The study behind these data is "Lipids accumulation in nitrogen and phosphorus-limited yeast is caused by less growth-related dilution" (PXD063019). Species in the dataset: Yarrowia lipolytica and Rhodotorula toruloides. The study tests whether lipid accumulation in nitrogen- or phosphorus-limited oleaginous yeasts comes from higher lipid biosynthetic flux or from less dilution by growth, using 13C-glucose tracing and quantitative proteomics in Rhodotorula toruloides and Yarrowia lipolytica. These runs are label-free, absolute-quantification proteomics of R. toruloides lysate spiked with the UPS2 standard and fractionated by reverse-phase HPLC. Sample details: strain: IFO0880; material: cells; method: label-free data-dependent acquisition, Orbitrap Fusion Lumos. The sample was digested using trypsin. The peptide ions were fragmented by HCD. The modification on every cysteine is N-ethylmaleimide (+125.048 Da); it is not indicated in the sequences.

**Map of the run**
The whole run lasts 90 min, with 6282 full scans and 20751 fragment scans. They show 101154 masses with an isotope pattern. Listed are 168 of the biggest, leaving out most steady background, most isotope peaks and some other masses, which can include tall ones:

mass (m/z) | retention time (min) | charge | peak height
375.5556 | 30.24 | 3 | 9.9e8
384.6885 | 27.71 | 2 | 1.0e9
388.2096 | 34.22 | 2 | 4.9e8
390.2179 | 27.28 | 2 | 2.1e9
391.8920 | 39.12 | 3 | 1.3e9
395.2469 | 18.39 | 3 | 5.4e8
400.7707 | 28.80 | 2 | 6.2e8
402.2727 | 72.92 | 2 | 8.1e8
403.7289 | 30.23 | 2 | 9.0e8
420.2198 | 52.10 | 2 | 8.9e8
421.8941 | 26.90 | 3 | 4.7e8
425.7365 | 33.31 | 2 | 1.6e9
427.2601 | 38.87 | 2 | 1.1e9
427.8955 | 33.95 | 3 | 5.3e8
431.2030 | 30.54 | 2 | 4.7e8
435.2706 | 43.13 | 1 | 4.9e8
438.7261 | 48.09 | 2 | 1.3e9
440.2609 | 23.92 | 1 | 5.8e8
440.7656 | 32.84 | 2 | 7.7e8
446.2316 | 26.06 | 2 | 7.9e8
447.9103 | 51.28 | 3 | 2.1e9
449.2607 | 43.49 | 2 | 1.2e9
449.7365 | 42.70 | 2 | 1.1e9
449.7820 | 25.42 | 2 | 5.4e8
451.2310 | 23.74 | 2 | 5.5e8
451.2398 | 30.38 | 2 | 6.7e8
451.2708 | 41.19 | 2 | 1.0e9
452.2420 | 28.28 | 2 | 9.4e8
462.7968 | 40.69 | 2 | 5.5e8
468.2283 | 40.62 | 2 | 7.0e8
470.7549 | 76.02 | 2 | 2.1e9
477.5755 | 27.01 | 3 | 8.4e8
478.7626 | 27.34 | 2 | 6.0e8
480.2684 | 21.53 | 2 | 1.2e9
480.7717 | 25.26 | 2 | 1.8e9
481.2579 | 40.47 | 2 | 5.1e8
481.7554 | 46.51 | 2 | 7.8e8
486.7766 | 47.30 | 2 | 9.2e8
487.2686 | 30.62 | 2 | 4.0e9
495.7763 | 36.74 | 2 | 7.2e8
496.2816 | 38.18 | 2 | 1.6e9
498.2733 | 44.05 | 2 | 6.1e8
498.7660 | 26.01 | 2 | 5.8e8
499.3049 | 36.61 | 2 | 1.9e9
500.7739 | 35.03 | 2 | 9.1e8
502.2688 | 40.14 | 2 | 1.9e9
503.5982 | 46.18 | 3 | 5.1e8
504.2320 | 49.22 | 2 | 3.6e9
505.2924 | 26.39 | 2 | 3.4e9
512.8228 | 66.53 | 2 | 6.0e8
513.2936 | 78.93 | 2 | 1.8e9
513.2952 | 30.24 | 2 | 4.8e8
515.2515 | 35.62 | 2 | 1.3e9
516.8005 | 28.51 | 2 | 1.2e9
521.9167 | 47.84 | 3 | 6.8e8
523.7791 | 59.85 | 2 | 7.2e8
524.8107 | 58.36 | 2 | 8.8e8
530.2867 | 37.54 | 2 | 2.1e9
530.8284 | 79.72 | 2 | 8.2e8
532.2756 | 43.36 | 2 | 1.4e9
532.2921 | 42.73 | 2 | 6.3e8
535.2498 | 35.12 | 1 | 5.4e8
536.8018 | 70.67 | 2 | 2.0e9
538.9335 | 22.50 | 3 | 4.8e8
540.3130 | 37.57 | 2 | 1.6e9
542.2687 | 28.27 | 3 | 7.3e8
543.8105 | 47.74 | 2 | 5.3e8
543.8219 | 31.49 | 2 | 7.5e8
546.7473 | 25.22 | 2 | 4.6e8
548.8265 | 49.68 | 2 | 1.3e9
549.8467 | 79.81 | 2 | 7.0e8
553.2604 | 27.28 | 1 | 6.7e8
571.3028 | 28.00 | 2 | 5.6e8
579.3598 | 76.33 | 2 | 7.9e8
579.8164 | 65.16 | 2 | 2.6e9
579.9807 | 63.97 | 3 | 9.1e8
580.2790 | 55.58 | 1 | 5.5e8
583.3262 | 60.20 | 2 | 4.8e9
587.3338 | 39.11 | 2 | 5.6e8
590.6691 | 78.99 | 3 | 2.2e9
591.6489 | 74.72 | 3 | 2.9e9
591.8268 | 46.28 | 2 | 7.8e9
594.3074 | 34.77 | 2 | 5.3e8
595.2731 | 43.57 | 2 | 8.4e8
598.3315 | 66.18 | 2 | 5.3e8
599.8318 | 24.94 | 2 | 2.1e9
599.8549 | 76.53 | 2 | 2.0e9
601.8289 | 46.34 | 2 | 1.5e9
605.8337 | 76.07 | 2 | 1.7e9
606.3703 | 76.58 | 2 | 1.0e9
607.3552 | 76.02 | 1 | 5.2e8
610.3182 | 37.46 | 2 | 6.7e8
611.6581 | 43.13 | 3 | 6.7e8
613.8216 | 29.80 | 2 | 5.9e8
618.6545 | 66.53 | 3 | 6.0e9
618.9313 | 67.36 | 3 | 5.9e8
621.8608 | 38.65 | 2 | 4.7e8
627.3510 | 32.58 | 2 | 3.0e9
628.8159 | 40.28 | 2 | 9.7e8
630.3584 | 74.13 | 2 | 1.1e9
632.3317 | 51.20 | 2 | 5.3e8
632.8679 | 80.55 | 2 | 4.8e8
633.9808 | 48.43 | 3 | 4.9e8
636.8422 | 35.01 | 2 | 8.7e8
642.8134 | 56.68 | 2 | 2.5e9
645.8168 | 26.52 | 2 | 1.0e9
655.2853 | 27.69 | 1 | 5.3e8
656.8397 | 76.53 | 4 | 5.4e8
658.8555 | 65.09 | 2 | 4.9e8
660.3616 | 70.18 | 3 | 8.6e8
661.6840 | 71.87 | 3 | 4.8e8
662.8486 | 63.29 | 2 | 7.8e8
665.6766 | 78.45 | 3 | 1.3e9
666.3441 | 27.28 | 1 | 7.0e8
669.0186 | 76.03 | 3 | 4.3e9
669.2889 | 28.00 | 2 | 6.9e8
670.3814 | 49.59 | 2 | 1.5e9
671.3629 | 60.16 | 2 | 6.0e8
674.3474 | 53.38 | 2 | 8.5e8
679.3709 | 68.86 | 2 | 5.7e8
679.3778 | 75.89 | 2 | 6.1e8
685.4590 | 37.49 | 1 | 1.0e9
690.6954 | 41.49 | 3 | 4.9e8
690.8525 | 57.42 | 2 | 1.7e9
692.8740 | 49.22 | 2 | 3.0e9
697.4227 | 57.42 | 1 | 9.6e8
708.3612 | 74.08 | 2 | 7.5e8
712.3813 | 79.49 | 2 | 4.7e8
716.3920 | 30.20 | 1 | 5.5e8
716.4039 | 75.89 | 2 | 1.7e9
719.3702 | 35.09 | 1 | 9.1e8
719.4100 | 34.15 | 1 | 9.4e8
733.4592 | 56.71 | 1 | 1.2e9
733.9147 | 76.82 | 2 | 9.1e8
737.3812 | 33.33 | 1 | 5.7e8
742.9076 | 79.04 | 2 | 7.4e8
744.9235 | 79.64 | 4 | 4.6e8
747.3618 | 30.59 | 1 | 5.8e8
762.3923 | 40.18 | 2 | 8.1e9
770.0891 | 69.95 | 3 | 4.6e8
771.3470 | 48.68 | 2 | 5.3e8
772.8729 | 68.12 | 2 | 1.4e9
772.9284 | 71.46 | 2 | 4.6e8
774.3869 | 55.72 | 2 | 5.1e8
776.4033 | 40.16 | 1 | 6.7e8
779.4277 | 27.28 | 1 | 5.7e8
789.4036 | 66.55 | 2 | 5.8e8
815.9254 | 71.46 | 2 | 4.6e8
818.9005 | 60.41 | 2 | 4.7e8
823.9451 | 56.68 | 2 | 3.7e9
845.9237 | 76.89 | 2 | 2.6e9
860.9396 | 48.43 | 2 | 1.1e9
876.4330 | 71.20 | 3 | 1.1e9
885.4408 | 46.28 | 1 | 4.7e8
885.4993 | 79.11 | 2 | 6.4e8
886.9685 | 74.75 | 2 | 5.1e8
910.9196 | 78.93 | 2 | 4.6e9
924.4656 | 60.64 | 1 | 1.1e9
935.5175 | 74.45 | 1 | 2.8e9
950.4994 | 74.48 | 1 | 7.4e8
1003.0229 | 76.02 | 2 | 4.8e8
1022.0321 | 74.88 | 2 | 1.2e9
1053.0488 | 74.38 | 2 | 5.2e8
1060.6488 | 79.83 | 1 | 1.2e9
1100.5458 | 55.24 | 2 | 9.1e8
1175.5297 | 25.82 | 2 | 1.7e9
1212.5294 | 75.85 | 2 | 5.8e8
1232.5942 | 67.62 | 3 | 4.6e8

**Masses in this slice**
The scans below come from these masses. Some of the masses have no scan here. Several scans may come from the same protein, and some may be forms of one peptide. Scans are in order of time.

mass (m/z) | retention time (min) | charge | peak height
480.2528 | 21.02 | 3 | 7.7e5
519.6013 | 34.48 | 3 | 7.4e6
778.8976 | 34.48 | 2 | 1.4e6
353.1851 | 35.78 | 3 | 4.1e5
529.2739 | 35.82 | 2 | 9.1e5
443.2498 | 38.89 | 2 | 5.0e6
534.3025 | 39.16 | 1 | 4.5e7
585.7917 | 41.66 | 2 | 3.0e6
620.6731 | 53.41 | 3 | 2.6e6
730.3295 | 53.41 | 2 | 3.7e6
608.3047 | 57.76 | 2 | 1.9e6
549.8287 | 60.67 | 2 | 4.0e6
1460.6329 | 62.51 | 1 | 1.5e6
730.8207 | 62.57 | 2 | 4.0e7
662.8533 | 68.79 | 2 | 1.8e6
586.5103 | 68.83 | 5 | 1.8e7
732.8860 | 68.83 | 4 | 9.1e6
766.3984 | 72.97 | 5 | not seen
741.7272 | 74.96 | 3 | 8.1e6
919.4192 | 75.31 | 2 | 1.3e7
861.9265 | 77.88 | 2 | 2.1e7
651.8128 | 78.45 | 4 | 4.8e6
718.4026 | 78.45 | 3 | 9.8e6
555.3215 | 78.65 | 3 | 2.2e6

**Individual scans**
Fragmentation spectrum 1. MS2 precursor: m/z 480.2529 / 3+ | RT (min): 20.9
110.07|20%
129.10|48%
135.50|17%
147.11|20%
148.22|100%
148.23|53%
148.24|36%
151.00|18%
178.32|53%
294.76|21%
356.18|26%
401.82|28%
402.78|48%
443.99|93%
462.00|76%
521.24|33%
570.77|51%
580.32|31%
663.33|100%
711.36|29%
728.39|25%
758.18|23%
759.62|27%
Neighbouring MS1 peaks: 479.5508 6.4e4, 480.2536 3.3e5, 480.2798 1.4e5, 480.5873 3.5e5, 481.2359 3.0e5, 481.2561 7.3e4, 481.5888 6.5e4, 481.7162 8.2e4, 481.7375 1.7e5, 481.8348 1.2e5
Annotation: 129.10 y1-H2O | 147.11 y1 | 356.18 y5²⁺ | 521.24 y8²⁺ | 570.77 y9²⁺ | 580.32 y4 | 663.33 y11²⁺ | 711.36 y5 | 728.39 b7
Putative peptide: LGKVSQDMYNRK
Confidence: very strong
Protein: 5-methyltetrahydropteroyltriglutamate--homocysteine S-methyltransferase (AAT19DRAFT_9825, A0A2T0A131)

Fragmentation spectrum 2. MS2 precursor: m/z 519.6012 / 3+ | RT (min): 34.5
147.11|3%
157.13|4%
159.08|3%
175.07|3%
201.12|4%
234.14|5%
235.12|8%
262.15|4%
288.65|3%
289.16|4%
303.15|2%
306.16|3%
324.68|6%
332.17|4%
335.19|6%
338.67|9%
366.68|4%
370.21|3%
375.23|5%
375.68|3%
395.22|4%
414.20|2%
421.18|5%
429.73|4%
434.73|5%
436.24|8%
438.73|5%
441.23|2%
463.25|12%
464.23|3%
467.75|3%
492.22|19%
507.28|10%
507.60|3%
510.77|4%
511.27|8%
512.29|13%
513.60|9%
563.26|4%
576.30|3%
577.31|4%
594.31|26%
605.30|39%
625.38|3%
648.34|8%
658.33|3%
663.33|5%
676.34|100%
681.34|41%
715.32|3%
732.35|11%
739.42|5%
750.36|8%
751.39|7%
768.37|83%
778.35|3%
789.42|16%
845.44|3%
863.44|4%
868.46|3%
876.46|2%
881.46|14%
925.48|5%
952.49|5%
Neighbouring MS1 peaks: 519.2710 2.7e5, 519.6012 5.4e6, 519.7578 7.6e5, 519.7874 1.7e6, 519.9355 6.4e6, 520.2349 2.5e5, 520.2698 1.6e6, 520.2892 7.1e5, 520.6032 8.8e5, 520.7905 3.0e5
Annotation: 147.11 y1 | 159.08 internal SA | 175.07 internal SS | 201.12 internal LS | 234.14 y2 | 235.12 b2 | 288.65 y6-H2O²⁺ | 303.15 b6²⁺ | 306.16 b3 | 332.17 y7-H2O²⁺ | 335.19 y3 | 338.67 b7²⁺ | 375.68 y8-H2O²⁺ | 395.22 b8²⁺ | 421.18 b4 | 429.73 b9-H2O²⁺ | 436.24 y4 | 438.73 b9²⁺ | 441.23 y9²⁺ | 467.75 y10-H2O²⁺ | 492.22 b5 | 507.28 y5 | 513.60 parent-H2O³⁺ | 576.30 y6-H2O | 577.31 a6 | 594.31 y6 | 605.30 b6 | 648.34 a7 | 658.33 b7-H2O | 663.33 y7-H2O | 676.34 b7 | 681.34 y7 | 750.36 y8-H2O | 768.37 y8 | 789.42 b8 | 863.44 y9-H2O | 876.46 b9 | 881.46 y9 | 952.49 y10
Putative peptide: PHADALALSSSATTSK
Confidence: very strong
Protein: GAF domain-like protein (FGENESH: predicted gene_7.342, A0A0K3CLK8)

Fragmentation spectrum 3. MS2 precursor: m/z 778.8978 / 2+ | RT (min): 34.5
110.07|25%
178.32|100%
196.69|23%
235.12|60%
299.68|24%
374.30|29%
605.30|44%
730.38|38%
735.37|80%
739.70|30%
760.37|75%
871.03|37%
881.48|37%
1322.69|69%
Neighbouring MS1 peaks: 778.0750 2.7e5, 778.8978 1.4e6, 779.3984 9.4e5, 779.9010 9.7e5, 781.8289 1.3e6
Annotation: 110.07 immonium H | 235.12 b2 | 605.30 b6 | 730.38 y15²⁺ | 1322.69 y14
Putative peptide: PHADALALSSSATTSK
Confidence: weak
Protein: GAF domain-like protein (FGENESH: predicted gene_7.342, A0A0K3CLK8), if the peptide is right

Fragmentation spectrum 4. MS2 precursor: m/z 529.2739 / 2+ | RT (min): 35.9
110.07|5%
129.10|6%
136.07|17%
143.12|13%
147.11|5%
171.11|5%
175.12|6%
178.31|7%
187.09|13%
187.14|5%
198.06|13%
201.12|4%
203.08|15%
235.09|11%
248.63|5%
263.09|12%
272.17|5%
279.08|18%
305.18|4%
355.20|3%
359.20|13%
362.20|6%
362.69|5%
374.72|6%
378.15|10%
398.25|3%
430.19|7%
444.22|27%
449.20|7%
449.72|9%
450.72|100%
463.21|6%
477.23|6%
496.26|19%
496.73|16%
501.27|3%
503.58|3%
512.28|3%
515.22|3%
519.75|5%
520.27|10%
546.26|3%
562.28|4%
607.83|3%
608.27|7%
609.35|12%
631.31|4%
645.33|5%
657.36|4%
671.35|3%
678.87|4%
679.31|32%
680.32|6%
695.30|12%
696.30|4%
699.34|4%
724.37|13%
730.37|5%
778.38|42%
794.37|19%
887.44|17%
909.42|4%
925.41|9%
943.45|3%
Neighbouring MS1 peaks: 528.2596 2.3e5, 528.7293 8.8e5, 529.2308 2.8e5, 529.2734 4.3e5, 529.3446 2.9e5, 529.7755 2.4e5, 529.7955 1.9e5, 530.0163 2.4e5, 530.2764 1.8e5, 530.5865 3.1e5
Annotation: 110.07 immonium H | 136.07 immonium Y | 143.12 a2 | 171.11 b2 | 175.12 y1 | 248.63 y4²⁺ | 272.17 y2 | 305.18 y5²⁺ | 359.20 y3 | 362.69 y6²⁺ | 444.22 y7²⁺ | 449.20 b4 | 496.26 y4 | 520.27 parent-H2O²⁺ | 562.28 b5 | 609.35 y5 | 671.35 a6 | 699.34 b6 | 724.37 y6 | 887.44 y7
Putative peptide: GLYDIHSPR
Confidence: very strong
Protein: 5-methyltetrahydropteroyltriglutamate--homocysteine S-methyltransferase (AAT19DRAFT_9825, A0A2T0A131)

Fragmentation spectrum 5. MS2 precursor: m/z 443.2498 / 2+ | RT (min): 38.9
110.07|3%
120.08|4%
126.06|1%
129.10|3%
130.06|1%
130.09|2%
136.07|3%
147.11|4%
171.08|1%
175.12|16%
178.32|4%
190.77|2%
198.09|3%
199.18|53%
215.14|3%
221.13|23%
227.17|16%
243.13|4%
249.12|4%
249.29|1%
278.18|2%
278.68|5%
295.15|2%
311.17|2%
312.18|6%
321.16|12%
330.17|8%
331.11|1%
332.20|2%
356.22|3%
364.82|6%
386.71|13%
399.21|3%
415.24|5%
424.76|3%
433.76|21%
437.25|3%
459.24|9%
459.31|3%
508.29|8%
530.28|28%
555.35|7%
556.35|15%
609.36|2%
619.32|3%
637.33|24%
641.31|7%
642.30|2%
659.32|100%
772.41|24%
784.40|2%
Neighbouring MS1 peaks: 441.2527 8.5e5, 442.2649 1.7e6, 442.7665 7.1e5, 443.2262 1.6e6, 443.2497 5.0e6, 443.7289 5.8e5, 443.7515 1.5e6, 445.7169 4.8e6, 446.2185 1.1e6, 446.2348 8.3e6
Annotation: 110.07 immonium H | 120.08 immonium F | 175.12 y1 | 199.18 a2 | 215.14 internal LQ[+0.9840]-CO | 227.17 b2 | 243.13 internal LQ[+0.9840] | 295.15 y2-NH3 | 312.18 y2 | 330.17 y5²⁺ | 356.22 b3 | 386.71 y6²⁺ | 459.24 y3 | 530.28 y4 | 642.30 y5-NH3 | 659.32 y5 | 772.41 y6
Putative peptide: LLQ[+0.9840]AFHR
Confidence: very strong
Protein: 5-methyltetrahydropteroyltriglutamate--homocysteine S-methyltransferase (AAT19DRAFT_9825, A0A2T0A131)

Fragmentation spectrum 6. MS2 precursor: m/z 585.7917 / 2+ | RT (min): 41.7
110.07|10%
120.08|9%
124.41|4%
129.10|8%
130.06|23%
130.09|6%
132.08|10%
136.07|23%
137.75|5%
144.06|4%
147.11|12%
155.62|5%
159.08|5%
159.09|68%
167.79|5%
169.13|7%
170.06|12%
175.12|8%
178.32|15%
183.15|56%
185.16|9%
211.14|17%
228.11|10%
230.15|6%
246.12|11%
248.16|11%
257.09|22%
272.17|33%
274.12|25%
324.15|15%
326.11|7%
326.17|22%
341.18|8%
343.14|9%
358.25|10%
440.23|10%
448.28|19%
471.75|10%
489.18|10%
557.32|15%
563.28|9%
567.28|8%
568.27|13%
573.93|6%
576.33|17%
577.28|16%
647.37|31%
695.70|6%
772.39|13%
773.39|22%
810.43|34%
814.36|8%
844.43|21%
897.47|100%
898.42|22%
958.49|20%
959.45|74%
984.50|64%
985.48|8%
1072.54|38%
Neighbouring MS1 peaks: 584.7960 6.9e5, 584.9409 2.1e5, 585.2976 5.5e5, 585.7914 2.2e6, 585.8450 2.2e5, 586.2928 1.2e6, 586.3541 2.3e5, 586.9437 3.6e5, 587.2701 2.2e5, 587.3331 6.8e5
Annotation: 129.10 y1-H2O | 130.09 y1-NH3 | 136.07 immonium Y | 147.11 y1 | 159.09 immonium W | 230.15 y2-H2O | 246.12 a2 | 248.16 y2 | 274.12 b2 | 343.14 b3-H2O | 440.23 y8-H2O²⁺ | 448.28 y4 | 576.33 y5 | 577.28 parent-NH3²⁺ | 647.37 y6 | 810.43 y7 | 897.47 y8 | 984.50 y9
Putative peptide: WSSYAQSLTK
Confidence: very strong
Protein: 5-methyltetrahydropteroyltriglutamate--homocysteine S-methyltransferase (AAT19DRAFT_9825, A0A2T0A131)

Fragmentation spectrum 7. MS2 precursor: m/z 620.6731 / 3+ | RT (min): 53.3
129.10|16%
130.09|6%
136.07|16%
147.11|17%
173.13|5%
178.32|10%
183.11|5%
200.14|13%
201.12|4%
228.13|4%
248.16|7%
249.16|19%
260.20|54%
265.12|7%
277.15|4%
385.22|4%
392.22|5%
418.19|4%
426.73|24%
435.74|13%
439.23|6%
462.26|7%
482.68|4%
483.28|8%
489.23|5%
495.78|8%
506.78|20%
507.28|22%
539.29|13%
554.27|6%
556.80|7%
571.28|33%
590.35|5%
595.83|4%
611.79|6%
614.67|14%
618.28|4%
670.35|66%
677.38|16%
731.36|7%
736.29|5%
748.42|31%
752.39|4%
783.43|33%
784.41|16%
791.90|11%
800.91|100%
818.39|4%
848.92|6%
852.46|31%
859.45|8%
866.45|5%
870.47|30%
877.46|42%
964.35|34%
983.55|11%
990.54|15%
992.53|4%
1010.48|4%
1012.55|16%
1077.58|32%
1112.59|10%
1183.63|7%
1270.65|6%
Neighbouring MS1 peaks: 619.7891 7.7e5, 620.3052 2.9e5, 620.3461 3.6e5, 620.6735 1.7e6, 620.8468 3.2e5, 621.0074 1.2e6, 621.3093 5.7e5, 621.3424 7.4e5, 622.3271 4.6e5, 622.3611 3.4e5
Annotation: 129.10 y1-H2O | 130.09 y1-NH3 | 147.11 y1 | 173.13 internal IS-CO | 183.11 internal IS-H2O | 201.12 internal IS | 260.20 y2 | 385.22 b3 | 392.22 b7²⁺ | 418.19 internal SKSD | 426.73 b8-H2O²⁺ | 435.74 b8²⁺ | 439.23 y8²⁺ | 462.26 y4 | 483.28 b9-H2O²⁺ | 495.78 y9²⁺ | 539.29 y10²⁺ | 556.80 b10²⁺ | 571.28 b5 | 590.35 y5 | 595.83 y11²⁺ | 614.67 parent-H2O³⁺ | 670.35 b6 | 677.38 y6 | 748.42 y7 | 783.43 b7 | 791.90 b15-H2O²⁺ | 800.91 b15²⁺ | 852.46 y16²⁺ | 859.45 y8-H2O | 870.47 b8 | 877.46 y8 | 983.55 b9 | 990.54 y9 | 1077.58 y10 | 1112.59 b10 | 1183.63 b11 | 1270.65 b12
Putative peptide: RLDADVISIEASKSDLK
Confidence: very strong
Protein: 5-methyltetrahydropteroyltriglutamate--homocysteine S-methyltransferase (AAT19DRAFT_9825, A0A2T0A131)

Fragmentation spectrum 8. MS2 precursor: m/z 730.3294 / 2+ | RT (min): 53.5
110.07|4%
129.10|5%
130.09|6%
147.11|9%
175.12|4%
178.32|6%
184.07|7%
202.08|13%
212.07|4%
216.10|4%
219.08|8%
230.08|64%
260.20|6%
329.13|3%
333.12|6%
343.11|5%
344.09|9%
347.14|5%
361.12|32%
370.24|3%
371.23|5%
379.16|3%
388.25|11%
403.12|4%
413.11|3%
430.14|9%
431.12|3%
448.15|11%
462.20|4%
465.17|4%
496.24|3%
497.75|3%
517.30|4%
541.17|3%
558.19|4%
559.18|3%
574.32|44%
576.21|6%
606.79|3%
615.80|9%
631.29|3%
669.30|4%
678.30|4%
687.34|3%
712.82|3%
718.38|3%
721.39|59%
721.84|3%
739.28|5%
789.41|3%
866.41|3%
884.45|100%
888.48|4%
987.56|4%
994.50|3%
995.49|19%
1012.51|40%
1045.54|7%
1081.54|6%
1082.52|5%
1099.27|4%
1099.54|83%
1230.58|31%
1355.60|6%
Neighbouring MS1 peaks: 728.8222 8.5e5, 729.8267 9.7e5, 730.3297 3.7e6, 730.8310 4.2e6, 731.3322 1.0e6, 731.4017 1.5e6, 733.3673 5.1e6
Annotation: 129.10 y1-H2O | 130.09 y1-NH3 | 147.11 y1 | 202.08 a2 | 212.07 b2-H2O | 216.10 internal SQ | 219.08 internal MS | 230.08 b2 | 260.20 y2 | 329.13 internal MSQ-H2O | 333.12 a3 | 343.11 b3-H2O | 344.09 b3-NH3 | 347.14 internal MSQ | 361.12 b3 | 370.24 y3-H2O | 371.23 y3-NH3 | 379.16 internal SQY | 388.25 y3 | 430.14 b4-H2O | 431.12 b4-NH3 | 448.15 b4 | 462.20 internal FGEQ | 497.75 y8-H2O²⁺ | 517.30 y4 | 558.19 b5-H2O | 559.18 b5-NH3 | 574.32 y5 | 576.21 b5 | 606.79 y10-H2O²⁺ | 615.80 y10²⁺ | 721.39 y6 | 739.28 b6 | 884.45 y7 | 994.50 y8-H2O | 995.49 y8-NH3 | 1012.51 y8 | 1081.54 y9-H2O | 1082.52 y9-NH3 | 1099.54 y9 | 1230.58 y10
Putative peptide: NDMSQYFGEQLK
Confidence: very strong
Protein: 5-methyltetrahydropteroyltriglutamate--homocysteine S-methyltransferase (AAT19DRAFT_9825, A0A2T0A131)

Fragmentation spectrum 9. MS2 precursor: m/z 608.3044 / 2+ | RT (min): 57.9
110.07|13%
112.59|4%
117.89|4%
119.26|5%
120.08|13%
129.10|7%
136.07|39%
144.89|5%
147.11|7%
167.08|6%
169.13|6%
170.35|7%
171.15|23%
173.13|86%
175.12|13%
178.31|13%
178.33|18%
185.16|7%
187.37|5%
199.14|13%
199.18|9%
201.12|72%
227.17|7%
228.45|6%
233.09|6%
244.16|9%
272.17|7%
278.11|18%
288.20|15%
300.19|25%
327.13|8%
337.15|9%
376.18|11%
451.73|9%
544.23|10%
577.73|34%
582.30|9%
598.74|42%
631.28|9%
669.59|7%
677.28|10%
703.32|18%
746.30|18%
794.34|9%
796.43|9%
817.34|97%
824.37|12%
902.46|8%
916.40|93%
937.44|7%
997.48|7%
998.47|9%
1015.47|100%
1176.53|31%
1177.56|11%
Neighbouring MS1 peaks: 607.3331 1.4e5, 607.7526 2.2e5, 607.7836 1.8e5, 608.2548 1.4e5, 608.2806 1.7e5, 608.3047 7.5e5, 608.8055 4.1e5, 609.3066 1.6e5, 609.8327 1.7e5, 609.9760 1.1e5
Annotation: 173.13 a2 | 175.12 y1 | 201.12 b2 | 288.20 y2 | 300.19 b3 | 631.28 y4 | 746.30 y5 | 817.34 y6 | 916.40 y7 | 1015.47 y8
Putative peptide: TVVVADCDLR
Confidence: strong
Protein: Dynactin subunit 6 (FGENESH: predicted gene_2.146, A0A0K3CD54)

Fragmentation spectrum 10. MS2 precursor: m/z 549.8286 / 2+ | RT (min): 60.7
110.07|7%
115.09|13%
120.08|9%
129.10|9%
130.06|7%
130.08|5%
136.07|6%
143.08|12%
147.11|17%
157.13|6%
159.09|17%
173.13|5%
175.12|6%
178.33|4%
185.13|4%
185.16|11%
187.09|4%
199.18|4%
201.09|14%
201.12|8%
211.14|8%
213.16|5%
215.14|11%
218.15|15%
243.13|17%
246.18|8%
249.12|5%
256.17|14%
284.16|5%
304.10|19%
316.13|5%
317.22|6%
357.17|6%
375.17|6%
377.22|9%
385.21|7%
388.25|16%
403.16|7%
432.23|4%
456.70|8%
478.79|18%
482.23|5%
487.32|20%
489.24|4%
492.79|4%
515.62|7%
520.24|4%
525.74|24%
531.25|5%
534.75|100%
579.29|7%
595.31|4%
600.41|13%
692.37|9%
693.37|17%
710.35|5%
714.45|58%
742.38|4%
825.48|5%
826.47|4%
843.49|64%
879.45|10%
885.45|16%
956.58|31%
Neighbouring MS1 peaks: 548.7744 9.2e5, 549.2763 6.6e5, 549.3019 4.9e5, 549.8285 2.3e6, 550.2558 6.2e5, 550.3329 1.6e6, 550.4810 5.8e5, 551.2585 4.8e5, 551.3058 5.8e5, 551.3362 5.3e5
Annotation: 115.09 a2 | 129.10 y1-H2O | 130.08 y1-NH3 | 143.08 b2 | 147.11 y1 | 157.13 internal AL-CO | 185.13 internal AL | 185.16 internal LV-CO | 201.12 y2-NH3 | 213.16 internal LV | 215.14 internal LE-CO | 218.15 y2 | 243.13 internal LE | 256.17 b3 | 317.22 y3 | 385.21 b4 | 388.25 y4 | 478.79 y9²⁺ | 482.23 b5-NH3 | 487.32 y5 | 595.31 b6-NH3 | 600.41 y6 | 714.45 y7 | 825.48 y8-H2O | 826.47 y8-NH3 | 843.49 y8 | 956.58 y9
Putative peptide: AALENLVAVAK
Confidence: very strong
Protein: 5-methyltetrahydropteroyltriglutamate--homocysteine S-methyltransferase (AAT19DRAFT_9825, A0A2T0A131)

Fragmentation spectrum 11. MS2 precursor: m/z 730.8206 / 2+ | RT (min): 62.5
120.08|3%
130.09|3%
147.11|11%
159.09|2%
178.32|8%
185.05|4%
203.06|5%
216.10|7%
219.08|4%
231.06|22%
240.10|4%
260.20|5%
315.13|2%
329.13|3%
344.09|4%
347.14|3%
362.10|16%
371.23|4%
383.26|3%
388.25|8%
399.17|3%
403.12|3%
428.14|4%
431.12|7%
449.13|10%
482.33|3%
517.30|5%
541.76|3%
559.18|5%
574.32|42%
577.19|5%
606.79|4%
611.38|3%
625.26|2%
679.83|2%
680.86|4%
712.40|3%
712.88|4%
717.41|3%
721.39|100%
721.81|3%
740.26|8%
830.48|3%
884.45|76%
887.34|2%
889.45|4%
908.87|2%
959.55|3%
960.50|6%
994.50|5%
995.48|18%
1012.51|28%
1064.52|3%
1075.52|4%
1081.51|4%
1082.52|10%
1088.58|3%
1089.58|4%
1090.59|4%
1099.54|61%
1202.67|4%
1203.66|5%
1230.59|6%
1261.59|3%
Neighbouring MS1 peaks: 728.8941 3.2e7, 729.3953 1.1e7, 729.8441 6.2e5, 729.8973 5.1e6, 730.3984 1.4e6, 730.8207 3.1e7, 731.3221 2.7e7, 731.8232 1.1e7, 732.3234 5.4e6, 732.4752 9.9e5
Against scan 8, this peptide measures about 0.98 Da heavier. Shared peaks include that scan's y3, y4, y5, y6, y7, y8, y9 and y10. Moved by the same mass: that scan's b2 to 231.06, b3 to 362.10, b4 to 449.13, b5 to 577.19, b6 to 740.26.
Annotation: 120.08 immonium F | 130.09 y1-NH3 | 147.11 y1 | 203.06 a2 | 216.10 internal SQ | 219.08 internal MS | 231.06 b2 | 260.20 y2 | 315.13 internal GEQ | 329.13 internal MSQ-H2O | 344.09 b3-H2O | 347.14 internal MSQ | 362.10 b3 | 371.23 y3-NH3 | 388.25 y3 | 431.12 b4-H2O | 449.13 b4 | 517.30 y4 | 541.76 y9-NH3²⁺ | 559.18 b5-H2O | 574.32 y5 | 577.19 b5 | 606.79 y10-H2O²⁺ | 721.39 y6 | 721.81 parent-H2O²⁺ | 740.26 b6 | 884.45 y7 | 887.34 b7 | 994.50 y8-H2O | 995.48 y8-NH3 | 1012.51 y8 | 1082.52 y9-NH3 | 1099.54 y9 | 1230.59 y10
Putative peptide: N[+0.9840]DMSQYFGEQLK
Confidence: very strong
Protein: 5-methyltetrahydropteroyltriglutamate--homocysteine S-methyltransferase (AAT19DRAFT_9825, A0A2T0A131)

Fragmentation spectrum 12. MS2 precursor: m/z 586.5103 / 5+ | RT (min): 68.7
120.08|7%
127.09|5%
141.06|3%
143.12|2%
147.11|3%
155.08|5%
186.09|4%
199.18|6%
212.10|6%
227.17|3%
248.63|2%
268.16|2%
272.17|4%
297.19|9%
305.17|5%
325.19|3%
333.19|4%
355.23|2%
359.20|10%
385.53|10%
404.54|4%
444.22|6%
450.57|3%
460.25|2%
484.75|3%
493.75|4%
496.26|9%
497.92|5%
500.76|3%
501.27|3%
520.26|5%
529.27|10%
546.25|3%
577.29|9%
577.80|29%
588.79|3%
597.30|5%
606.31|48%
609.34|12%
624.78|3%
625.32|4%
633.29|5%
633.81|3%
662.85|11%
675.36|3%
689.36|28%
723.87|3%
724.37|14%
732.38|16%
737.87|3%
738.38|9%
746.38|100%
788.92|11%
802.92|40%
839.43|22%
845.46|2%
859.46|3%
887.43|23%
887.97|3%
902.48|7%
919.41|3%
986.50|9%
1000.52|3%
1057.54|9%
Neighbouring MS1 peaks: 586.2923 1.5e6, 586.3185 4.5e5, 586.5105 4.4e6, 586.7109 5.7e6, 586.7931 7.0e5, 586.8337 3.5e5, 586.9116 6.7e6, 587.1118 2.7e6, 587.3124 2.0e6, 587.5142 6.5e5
Against scan 4, the neutral mass is about 1870.98 Da heavier. Shared peaks include that scan's y2, y3, y4, y4²⁺, y5, y6, y7 and y7²⁺.
Annotation: 120.08 immonium F | 127.09 internal GP-CO | 155.08 internal GP | 199.18 a2 | 212.10 internal GPG | 227.17 b2 | 248.63 y4²⁺ | 268.16 internal IGP | 272.17 y2 | 325.19 internal IGPG | 355.23 b3 | 359.20 y3 | 385.53 y10³⁺ | 404.54 y11³⁺ | 444.22 y7²⁺ | 460.25 internal LQAF | 496.26 y4 | 497.92 b12³⁺ | 500.76 y8²⁺ | 520.26 y9-H2O²⁺ | 529.27 y9²⁺ | 546.25 internal PGLYD | 577.80 y10²⁺ | 597.30 y11-H2O²⁺ | 606.31 y11²⁺ | 609.34 y5 | 625.32 b10²⁺ | 662.85 y12²⁺ | 689.36 b11²⁺ | 724.37 y6 | 737.87 b12-NH3²⁺ | 746.38 b12²⁺ | 802.92 b13²⁺ | 859.46 b14²⁺ | 887.43 y7 | 887.97 b15²⁺ | 1000.52 y8 | 1057.54 y9
Putative peptide: LLQAFHRYGYQNLIGPGLYDIHSPR
Confidence: very strong
Protein: 5-methyltetrahydropteroyltriglutamate--homocysteine S-methyltransferase (AAT19DRAFT_9825, A0A2T0A131)
Looks chimeric with: GGAFTEYLWK, charge 2, m/z 586.29; its peaks: 147.11 y1 | 186.09 b3 | 333.19 y2 | 738.38 y5 | 839.43 y6 | 986.50 y7

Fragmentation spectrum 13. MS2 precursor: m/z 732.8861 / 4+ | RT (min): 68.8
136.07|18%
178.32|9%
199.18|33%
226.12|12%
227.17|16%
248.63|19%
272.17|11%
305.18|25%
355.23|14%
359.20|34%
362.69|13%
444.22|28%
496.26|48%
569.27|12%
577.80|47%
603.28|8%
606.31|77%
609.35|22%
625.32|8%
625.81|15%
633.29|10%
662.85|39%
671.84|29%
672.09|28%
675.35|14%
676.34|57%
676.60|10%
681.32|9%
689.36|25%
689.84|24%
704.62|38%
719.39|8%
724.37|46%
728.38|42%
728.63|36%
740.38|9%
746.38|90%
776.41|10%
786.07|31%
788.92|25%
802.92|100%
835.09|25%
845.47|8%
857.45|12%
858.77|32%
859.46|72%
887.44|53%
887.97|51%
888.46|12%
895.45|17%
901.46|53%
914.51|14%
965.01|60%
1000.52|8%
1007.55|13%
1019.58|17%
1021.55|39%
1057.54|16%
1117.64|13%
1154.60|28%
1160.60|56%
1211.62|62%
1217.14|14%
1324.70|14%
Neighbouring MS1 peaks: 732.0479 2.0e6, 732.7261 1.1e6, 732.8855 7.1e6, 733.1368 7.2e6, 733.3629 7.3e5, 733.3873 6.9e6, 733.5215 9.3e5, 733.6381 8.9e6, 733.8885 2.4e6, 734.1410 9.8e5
Same neutral mass as scan 12, in a different charge state and at about the same time. Shared peaks include scan 12's y6, y7, y7²⁺, y8, y9, y10²⁺, y11²⁺ and y12²⁺.
Annotation: 136.07 immonium Y | 199.18 a2 | 227.17 b2 | 248.63 y4²⁺ | 272.17 y2 | 305.18 y5²⁺ | 355.23 b3 | 359.20 y3 | 362.69 y6²⁺ | 444.22 y7²⁺ | 496.26 y4 | 577.80 y10²⁺ | 606.31 y11²⁺ | 609.35 y5 | 625.32 b10²⁺ | 662.85 y12²⁺ | 676.34 y23⁴⁺ | 676.60 y23⁴⁺ 13C | 689.36 b11²⁺ | 704.62 y24⁴⁺ | 719.39 y13²⁺ | 724.37 y6 | 728.38 parent-H2O⁴⁺ | 728.63 parent-NH3⁴⁺ | 740.38 y19³⁺ | 746.38 b12²⁺ | 776.41 y14²⁺ | 786.07 y20³⁺ | 802.92 b13²⁺ | 835.09 y21³⁺ | 857.45 b22³⁺ | 858.77 y22³⁺ | 859.46 b14²⁺ | 887.44 y7 | 887.97 b15²⁺ | 901.46 y23³⁺ | 965.01 b17²⁺ | 1000.52 y8 | 1021.55 b18²⁺ | 1057.54 y9 | 1154.60 y10 | 1160.60 b20²⁺ | 1211.62 y11 | 1217.14 b21²⁺ | 1324.70 y12
Putative peptide: LLQAFHRYGYQNLIGPGLYDIHSPR
Confidence: very strong
Protein: 5-methyltetrahydropteroyltriglutamate--homocysteine S-methyltransferase (AAT19DRAFT_9825, A0A2T0A131)

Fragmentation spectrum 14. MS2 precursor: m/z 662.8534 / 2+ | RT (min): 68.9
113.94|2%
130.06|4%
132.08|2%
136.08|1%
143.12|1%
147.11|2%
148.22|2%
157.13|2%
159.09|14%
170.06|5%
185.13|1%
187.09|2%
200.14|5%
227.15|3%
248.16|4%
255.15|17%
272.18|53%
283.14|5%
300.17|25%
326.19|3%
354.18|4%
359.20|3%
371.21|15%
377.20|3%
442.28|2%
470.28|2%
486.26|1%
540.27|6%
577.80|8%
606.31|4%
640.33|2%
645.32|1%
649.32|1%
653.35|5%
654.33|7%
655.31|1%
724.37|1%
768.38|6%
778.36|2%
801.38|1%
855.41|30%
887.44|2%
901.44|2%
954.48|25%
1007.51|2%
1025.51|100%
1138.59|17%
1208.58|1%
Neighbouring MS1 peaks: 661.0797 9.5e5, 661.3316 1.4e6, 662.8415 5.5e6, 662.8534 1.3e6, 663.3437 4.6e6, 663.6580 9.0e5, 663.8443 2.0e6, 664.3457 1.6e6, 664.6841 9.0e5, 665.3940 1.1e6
Against scan 4, this peptide measures about 267.16 Da heavier. Recurring here: scan 4's y6 and y7. Shifted by that mass, divided by the ion's charge: that scan's y7²⁺ to 577.80 (y10²⁺ here).
Annotation: 136.08 immonium Y | 143.12 a2 | 577.80 y10²⁺ | 606.31 y11²⁺ | 724.37 y6 | 887.44 y7
Putative peptide: IGPGLYDIHSPR
Confidence: moderate
Protein: 5-methyltetrahydropteroyltriglutamate--homocysteine S-methyltransferase (AAT19DRAFT_9825, A0A2T0A131), if the peptide is right

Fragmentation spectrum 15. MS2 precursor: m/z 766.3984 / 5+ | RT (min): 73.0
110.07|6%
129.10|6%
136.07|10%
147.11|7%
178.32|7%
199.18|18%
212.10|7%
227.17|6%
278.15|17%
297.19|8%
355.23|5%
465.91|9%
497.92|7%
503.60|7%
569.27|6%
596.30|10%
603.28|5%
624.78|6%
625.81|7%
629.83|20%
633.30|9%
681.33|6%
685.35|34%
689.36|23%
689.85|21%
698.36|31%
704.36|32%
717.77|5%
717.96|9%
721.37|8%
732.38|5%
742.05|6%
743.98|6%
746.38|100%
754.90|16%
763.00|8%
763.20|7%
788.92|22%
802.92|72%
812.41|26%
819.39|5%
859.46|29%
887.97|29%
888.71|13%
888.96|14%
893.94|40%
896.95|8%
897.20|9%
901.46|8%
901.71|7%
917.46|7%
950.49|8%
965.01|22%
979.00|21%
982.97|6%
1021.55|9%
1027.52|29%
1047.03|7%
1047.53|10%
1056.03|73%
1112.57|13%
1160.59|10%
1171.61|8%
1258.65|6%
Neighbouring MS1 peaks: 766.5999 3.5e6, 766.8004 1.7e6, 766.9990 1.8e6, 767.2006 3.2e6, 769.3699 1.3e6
Compared with scan 13, this peptide measures about 899.44 Da heavier. Recurring here: that scan's b11²⁺, b12²⁺, b13²⁺, b14²⁺, b15²⁺, b17²⁺, b18²⁺ and b20²⁺. Shifted by that mass, divided by the ion's charge: that scan's y2 to 1171.61 (y10 here), y3 to 1258.65 (y11 here), y4²⁺ to 698.36 (y12²⁺ here), y5²⁺ to 754.90 (y13²⁺ here), y6²⁺ to 812.41 (y14²⁺ here).
Annotation: 110.07 immonium H | 129.10 y1-H2O | 136.07 immonium Y | 147.11 y1 | 199.18 a2 | 212.10 internal GPG | 227.17 b2 | 278.15 y2 | 355.23 b3 | 465.91 y12³⁺ | 497.92 b12³⁺ | 503.60 y13³⁺ | 596.30 y15³⁺ | 629.83 y11²⁺ | 685.35 y18³⁺ | 689.36 b11²⁺ | 689.85 y12-NH3²⁺ | 698.36 y12²⁺ | 704.36 y19³⁺ | 742.05 y20³⁺ | 746.38 b12²⁺ | 754.90 y13²⁺ | 763.00 parent-NH3⁵⁺ | 763.20 parent-NH3⁵⁺ 13C | 802.92 b13²⁺ | 812.41 y14²⁺ | 819.39 y7 | 859.46 b14²⁺ | 887.97 b15²⁺ | 893.94 y15²⁺ | 950.49 y16²⁺ | 965.01 b17²⁺ | 979.00 y17²⁺ | 1021.55 b18²⁺ | 1027.52 y18²⁺ | 1047.03 y19-H2O²⁺ | 1047.53 y19-NH3²⁺ | 1056.03 y19²⁺ | 1112.57 y20²⁺ | 1160.59 b20²⁺ | 1171.61 y10 | 1258.65 y11
Putative peptide: LLQAFHRYGYQNLIGPGLYDIHSPRVPSVEEMK
Confidence: very strong
Protein: 5-methyltetrahydropteroyltriglutamate--homocysteine S-methyltransferase (AAT19DRAFT_9825, A0A2T0A131)

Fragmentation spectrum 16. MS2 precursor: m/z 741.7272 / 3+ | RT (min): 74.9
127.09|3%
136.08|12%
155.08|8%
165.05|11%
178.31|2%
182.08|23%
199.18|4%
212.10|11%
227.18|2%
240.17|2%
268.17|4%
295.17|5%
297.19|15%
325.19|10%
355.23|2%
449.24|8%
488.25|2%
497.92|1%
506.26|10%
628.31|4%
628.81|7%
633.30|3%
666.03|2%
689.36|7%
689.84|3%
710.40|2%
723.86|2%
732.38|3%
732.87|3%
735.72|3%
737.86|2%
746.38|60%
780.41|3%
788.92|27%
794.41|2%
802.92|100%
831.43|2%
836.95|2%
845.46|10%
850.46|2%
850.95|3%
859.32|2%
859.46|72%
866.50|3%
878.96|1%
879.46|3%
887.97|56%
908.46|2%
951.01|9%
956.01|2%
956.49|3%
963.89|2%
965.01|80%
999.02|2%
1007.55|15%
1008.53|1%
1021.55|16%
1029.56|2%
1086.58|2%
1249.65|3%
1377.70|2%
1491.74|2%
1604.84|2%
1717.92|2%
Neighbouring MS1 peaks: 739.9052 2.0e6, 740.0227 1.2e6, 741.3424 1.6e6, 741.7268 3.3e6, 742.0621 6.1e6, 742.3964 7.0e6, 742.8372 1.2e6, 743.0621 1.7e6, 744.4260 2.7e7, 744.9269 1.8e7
Compared with scan 12, this peptide measures about 705.36 Da lighter. Recurring here: scan 12's b2, b3, b11²⁺, b12²⁺, b13²⁺, b14²⁺ and b15²⁺. Moved by the same mass: scan 12's y7 to 182.08 (y1 here), y8 to 295.17 (y2 here).
Annotation: 127.09 internal GP-CO | 136.08 immonium Y | 155.08 internal GP | 182.08 y1 | 199.18 a2 | 212.10 internal GPG | 227.18 b2 | 268.17 internal IGP | 295.17 y2 | 325.19 internal IGPG | 355.23 b3 | 449.24 y4 | 506.26 y5 | 689.36 b11²⁺ | 710.40 b6 | 735.72 parent-H2O³⁺ | 737.86 b12-NH3²⁺ | 746.38 b12²⁺ | 794.41 b13-NH3²⁺ | 802.92 b13²⁺ | 850.46 b14-H2O²⁺ | 850.95 b14-NH3²⁺ | 859.46 b14²⁺ | 866.50 b7 | 878.96 b15-H2O²⁺ | 879.46 b15-NH3²⁺ | 887.97 b15²⁺ | 956.01 b17-H2O²⁺ | 956.49 b17-NH3²⁺ | 965.01 b17²⁺ | 1021.55 b18²⁺ | 1029.56 b8 | 1086.58 b9 | 1249.65 b10 | 1377.70 b11 | 1491.74 b12 | 1604.84 b13 | 1717.92 b14
Putative peptide: LLQAFHRYGYQNLIGPGLY
Confidence: very strong
Protein: 5-methyltetrahydropteroyltriglutamate--homocysteine S-methyltransferase (AAT19DRAFT_9825, A0A2T0A131)

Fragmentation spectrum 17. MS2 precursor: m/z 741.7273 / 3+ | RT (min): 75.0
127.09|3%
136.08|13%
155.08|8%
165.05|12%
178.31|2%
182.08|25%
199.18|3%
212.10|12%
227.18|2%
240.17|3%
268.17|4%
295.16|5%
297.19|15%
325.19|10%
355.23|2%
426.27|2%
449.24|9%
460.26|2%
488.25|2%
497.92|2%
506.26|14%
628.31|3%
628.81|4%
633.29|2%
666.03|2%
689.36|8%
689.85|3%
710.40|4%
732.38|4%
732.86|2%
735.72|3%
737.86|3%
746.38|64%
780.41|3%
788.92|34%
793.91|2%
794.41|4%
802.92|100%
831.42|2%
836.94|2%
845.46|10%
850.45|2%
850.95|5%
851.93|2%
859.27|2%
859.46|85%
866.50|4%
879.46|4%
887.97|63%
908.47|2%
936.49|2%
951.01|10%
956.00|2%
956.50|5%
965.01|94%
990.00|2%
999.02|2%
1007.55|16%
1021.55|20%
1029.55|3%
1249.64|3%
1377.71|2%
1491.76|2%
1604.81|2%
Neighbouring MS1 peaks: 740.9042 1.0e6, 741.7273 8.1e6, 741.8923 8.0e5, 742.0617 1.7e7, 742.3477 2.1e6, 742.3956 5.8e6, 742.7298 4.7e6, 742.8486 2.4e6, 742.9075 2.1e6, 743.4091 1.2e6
The same precursor as scan 16 and at about the same time. The peaks in common include that scan's b14²⁺, b15²⁺, b17²⁺, b18²⁺, y1, y2, y4 and y5.
Annotation: 127.09 internal GP-CO | 136.08 immonium Y | 155.08 internal GP | 182.08 y1 | 199.18 a2 | 212.10 internal GPG | 227.18 b2 | 268.17 internal IGP | 295.16 y2 | 325.19 internal IGPG | 355.23 b3 | 426.27 b4 | 449.24 y4 | 460.26 internal LQAF | 506.26 y5 | 689.36 b11²⁺ | 710.40 b6 | 735.72 parent-H2O³⁺ | 737.86 b12-NH3²⁺ | 746.38 b12²⁺ | 793.91 b13-H2O²⁺ | 794.41 b13-NH3²⁺ | 802.92 b13²⁺ | 850.45 b14-H2O²⁺ | 850.95 b14-NH3²⁺ | 859.46 b14²⁺ | 866.50 b7 | 879.46 b15-NH3²⁺ | 887.97 b15²⁺ | 936.49 b16²⁺ | 956.00 b17-H2O²⁺ | 956.50 b17-NH3²⁺ | 965.01 b17²⁺ | 1021.55 b18²⁺ | 1249.64 b10 | 1377.71 b11 | 1491.76 b12
Putative peptide: LLQAFHRYGYQNLIGPGLY
Confidence: very strong
Protein: 5-methyltetrahydropteroyltriglutamate--homocysteine S-methyltransferase (AAT19DRAFT_9825, A0A2T0A131)

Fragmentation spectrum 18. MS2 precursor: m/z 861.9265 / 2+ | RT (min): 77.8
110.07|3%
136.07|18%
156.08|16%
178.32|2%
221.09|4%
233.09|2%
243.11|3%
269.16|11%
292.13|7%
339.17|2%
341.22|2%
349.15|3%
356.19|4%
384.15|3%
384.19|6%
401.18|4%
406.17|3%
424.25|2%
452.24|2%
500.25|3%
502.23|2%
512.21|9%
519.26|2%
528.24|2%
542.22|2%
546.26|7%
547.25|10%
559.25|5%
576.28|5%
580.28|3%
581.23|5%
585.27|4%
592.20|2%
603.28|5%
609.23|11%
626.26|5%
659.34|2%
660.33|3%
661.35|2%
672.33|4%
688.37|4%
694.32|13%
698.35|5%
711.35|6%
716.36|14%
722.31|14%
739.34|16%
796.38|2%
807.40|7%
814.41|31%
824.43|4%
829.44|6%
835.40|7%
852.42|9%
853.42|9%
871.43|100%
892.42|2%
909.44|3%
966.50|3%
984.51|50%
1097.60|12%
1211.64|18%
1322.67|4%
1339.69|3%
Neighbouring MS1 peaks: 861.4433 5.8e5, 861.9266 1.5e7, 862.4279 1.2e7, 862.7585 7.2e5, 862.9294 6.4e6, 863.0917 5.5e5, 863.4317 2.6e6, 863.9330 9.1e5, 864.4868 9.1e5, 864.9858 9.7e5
Annotation: 110.07 immonium H | 136.07 immonium Y | 156.08 y1 | 221.09 b2 | 243.11 internal QN | 269.16 y2 | 292.13 internal YQ | 341.22 internal NLI | 349.15 internal GYQ | 356.19 internal QNL | 384.19 y3 | 406.17 internal YQN | 512.21 b4 | 519.26 internal YQNL | 546.26 internal PGLYD | 547.25 y4 | 609.23 b5-NH3 | 626.26 b5 | 659.34 internal PGLYDI | 660.33 y5 | 661.35 y12-H2O²⁺ | 711.35 a6 | 722.31 b6-NH3 | 739.34 b6 | 814.41 y7 | 824.43 a7 | 835.40 b7-NH3 | 852.42 b7 | 853.42 parent-NH3²⁺ | 871.43 y8 | 892.42 b8-NH3 | 909.44 b8 | 966.50 y9-H2O | 984.51 y9 | 1097.60 y10 | 1211.64 y11 | 1322.67 y12-NH3
Putative peptide: YGYQNLIGPGLYDIH
Confidence: very strong
Protein: 5-methyltetrahydropteroyltriglutamate--homocysteine S-methyltransferase (AAT19DRAFT_9825, A0A2T0A131)

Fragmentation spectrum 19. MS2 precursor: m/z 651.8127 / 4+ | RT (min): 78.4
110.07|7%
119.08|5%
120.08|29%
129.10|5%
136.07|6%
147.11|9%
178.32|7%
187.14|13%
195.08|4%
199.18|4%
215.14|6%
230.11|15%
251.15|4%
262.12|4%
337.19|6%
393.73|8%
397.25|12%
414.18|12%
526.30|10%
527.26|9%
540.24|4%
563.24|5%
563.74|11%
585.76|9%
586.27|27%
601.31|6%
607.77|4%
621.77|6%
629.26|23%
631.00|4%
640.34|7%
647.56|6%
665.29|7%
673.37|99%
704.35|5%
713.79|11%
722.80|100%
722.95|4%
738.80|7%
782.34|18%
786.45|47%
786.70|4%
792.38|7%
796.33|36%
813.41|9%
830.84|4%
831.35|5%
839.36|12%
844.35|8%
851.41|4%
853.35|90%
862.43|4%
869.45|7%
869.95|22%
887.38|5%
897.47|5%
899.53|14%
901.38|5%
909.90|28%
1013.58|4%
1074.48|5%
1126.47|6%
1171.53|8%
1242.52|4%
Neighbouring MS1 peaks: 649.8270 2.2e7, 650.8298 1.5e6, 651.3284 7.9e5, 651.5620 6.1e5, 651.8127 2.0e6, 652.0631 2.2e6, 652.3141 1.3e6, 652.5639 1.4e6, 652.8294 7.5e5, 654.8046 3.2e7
Annotation: 110.07 immonium H | 120.08 immonium F | 129.10 y1-H2O | 136.07 immonium Y | 147.11 y1 | 230.11 b2 | 251.15 internal IH | 262.12 internal FN | 337.19 y5²⁺ | 393.73 y6²⁺ | 397.25 y3 | 414.18 internal FEH | 526.30 y4 | 527.26 internal IFEH | 540.24 b8²⁺ | 621.77 b9²⁺ | 665.29 b10²⁺ | 673.37 y5 | 704.35 b6 | 713.79 b11-H2O²⁺ | 722.80 b11²⁺ | 786.45 y6 | 792.38 y18³⁺ | 796.33 b12²⁺ | 844.35 b13-H2O²⁺ | 851.41 b7 | 853.35 b13²⁺ | 899.53 y7 | 901.38 b14-NH3²⁺ | 909.90 b14²⁺ | 1013.58 y8 | 1242.52 b9
Putative peptide: TQIHSHFCYSDFNLIFEHIK
Confidence: very strong
Protein: 5-methyltetrahydropteroyltriglutamate--homocysteine S-methyltransferase (AAT19DRAFT_9825, A0A2T0A131)

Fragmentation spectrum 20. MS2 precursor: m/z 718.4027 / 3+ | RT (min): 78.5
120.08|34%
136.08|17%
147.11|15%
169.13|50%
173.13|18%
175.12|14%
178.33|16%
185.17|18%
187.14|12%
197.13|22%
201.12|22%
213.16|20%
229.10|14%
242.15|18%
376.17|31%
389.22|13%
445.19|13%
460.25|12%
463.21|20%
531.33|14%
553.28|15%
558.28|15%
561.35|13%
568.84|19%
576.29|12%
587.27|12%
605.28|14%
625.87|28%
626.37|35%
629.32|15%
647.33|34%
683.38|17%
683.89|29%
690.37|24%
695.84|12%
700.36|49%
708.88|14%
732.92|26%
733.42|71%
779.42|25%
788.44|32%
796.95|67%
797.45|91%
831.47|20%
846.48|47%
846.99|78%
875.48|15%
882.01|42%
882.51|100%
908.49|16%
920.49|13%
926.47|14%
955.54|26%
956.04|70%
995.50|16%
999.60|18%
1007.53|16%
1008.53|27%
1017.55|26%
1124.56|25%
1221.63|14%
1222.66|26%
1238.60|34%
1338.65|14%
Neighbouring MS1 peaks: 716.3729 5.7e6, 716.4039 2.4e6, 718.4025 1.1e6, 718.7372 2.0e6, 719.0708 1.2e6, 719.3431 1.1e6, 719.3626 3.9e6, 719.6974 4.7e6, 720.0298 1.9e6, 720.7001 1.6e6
Annotation: 120.08 immonium F | 175.12 y1 | 242.15 b3 | 389.22 b4 | 460.25 b5 | 561.35 y10²⁺ | 625.87 y11²⁺ | 626.37 y11²⁺ 13C | 683.38 y12²⁺ | 683.89 y12²⁺ 13C | 732.92 y13²⁺ | 733.42 y13²⁺ 13C | 788.44 y14-NH3²⁺ | 796.95 y14²⁺ | 797.45 y14²⁺ 13C | 846.48 y15²⁺ | 846.99 y15²⁺ 13C | 875.48 b17-NH3²⁺ | 882.01 y16²⁺ | 882.51 y16²⁺ 13C | 955.54 y17²⁺ | 956.04 y17²⁺ 13C
Putative peptide: AGIFAVQVDEPAIREGLPLR with an M+2 precursor
Confidence: strong
Protein: 5-methyltetrahydropteroyltriglutamate--homocysteine S-methyltransferase (AAT19DRAFT_9825, A0A2T0A131)

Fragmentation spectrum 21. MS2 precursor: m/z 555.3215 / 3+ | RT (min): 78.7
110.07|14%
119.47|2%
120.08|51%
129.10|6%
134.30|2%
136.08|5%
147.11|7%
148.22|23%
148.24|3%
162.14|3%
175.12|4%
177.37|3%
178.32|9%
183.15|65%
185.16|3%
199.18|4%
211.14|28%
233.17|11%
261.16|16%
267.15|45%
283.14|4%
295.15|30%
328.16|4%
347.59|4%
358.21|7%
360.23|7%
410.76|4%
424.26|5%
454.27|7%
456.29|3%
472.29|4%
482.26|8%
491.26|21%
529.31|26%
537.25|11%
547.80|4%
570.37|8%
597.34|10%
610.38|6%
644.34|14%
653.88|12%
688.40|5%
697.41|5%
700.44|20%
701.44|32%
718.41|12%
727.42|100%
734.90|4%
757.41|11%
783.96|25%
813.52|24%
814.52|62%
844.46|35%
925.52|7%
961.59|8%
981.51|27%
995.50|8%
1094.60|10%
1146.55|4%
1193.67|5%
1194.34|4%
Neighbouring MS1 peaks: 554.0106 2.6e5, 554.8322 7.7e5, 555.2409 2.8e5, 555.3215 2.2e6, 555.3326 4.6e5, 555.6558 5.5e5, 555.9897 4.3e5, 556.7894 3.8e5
Annotation: 110.07 immonium H | 120.08 immonium F | 175.12 y1 | 183.15 a2 | 211.14 b2 | 233.17 internal IF-CO | 261.16 internal IF | 358.21 b3 | 360.23 internal FLV | 410.76 b7²⁺ | 454.27 b8²⁺ | 472.29 y4 | 482.26 y9-H2O²⁺ | 491.26 y9²⁺ | 529.31 y5 | 547.80 y10²⁺ | 570.37 b5 | 597.34 y11²⁺ | 644.34 y6 | 653.88 y12²⁺ | 718.41 y13-H2O²⁺ | 727.42 y13²⁺ | 783.96 y14²⁺ | 844.46 y8 | 981.51 y9 | 1094.60 y10 | 1193.67 y11
Putative peptide: PIFLVIHSLDGPSLR
Confidence: very strong
Protein: Origin recognition complex subunit 2 (FGENESH: predicted gene_9.376, A0A0K3CHM9)

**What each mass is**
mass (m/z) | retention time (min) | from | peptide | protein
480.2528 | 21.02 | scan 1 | LGKVSQDMYNRK | 5-methyltetrahydropteroyltriglutamate--homocysteine S-methyltransferase (A0A2T0A131)
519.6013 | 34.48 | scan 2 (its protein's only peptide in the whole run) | PHADALALSSSATTSK | GAF domain-like protein (A0A0K3CLK8) (rests on one peptide)
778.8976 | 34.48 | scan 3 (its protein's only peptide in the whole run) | PHADALALSSSATTSK (uncertain) | GAF domain-like protein (A0A0K3CLK8), if the peptide is right (rests on one peptide)
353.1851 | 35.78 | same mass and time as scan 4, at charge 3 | GLYDIHSPR | 5-methyltetrahydropteroyltriglutamate--homocysteine S-methyltransferase (A0A2T0A131)
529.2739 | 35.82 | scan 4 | GLYDIHSPR | 5-methyltetrahydropteroyltriglutamate--homocysteine S-methyltransferase (A0A2T0A131)
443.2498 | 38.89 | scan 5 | LLQ[+0.9840]AFHR | 5-methyltetrahydropteroyltriglutamate--homocysteine S-methyltransferase (A0A2T0A131)
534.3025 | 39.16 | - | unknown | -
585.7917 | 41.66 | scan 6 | WSSYAQSLTK | 5-methyltetrahydropteroyltriglutamate--homocysteine S-methyltransferase (A0A2T0A131)
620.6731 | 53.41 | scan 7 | RLDADVISIEASKSDLK | 5-methyltetrahydropteroyltriglutamate--homocysteine S-methyltransferase (A0A2T0A131)
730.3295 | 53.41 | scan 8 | NDMSQYFGEQLK | 5-methyltetrahydropteroyltriglutamate--homocysteine S-methyltransferase (A0A2T0A131)
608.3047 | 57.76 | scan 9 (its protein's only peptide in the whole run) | TVVVADCDLR | Dynactin subunit 6 (A0A0K3CD54) (rests on one peptide)
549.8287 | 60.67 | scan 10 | AALENLVAVAK | 5-methyltetrahydropteroyltriglutamate--homocysteine S-methyltransferase (A0A2T0A131)
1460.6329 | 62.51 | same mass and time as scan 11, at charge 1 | N[+0.9840]DMSQYFGEQLK | 5-methyltetrahydropteroyltriglutamate--homocysteine S-methyltransferase (A0A2T0A131)
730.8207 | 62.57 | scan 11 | N[+0.9840]DMSQYFGEQLK | 5-methyltetrahydropteroyltriglutamate--homocysteine S-methyltransferase (A0A2T0A131)
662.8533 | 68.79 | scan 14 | IGPGLYDIHSPR (uncertain) | 5-methyltetrahydropteroyltriglutamate--homocysteine S-methyltransferase (A0A2T0A131), if the peptide is right
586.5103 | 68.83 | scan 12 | LLQAFHRYGYQNLIGPGLYDIHSPR | 5-methyltetrahydropteroyltriglutamate--homocysteine S-methyltransferase (A0A2T0A131)
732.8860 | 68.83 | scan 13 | LLQAFHRYGYQNLIGPGLYDIHSPR | 5-methyltetrahydropteroyltriglutamate--homocysteine S-methyltransferase (A0A2T0A131)
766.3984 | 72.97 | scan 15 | LLQAFHRYGYQNLIGPGLYDIHSPRVPSVEEMK | 5-methyltetrahydropteroyltriglutamate--homocysteine S-methyltransferase (A0A2T0A131)
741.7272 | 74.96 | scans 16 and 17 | LLQAFHRYGYQNLIGPGLY | 5-methyltetrahydropteroyltriglutamate--homocysteine S-methyltransferase (A0A2T0A131)
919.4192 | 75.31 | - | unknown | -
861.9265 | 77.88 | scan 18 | YGYQNLIGPGLYDIH | 5-methyltetrahydropteroyltriglutamate--homocysteine S-methyltransferase (A0A2T0A131)
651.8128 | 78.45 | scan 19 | TQIHSHFCYSDFNLIFEHIK | 5-methyltetrahydropteroyltriglutamate--homocysteine S-methyltransferase (A0A2T0A131)
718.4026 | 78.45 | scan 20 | AGIFAVQVDEPAIREGLPLR with an M+2 precursor | 5-methyltetrahydropteroyltriglutamate--homocysteine S-methyltransferase (A0A2T0A131)
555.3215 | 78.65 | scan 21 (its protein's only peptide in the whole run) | PIFLVIHSLDGPSLR | Origin recognition complex subunit 2 (A0A0K3CHM9) (rests on one peptide)

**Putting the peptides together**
- Scans 1, 4, 5, 6, 7, 8, 10, 11, 12, 13, 15, 16, 17, 18, 19 and 20: 13 peptides of 5-methyltetrahydropteroyltriglutamate--homocysteine S-methyltransferase (AAT19DRAFT_9825, A0A2T0A131). These scans cover residues 407-418, 499-510, 547-556, 602-621, 647-716 and 750-760 of its 767 residues. Scan 14 may belong here too.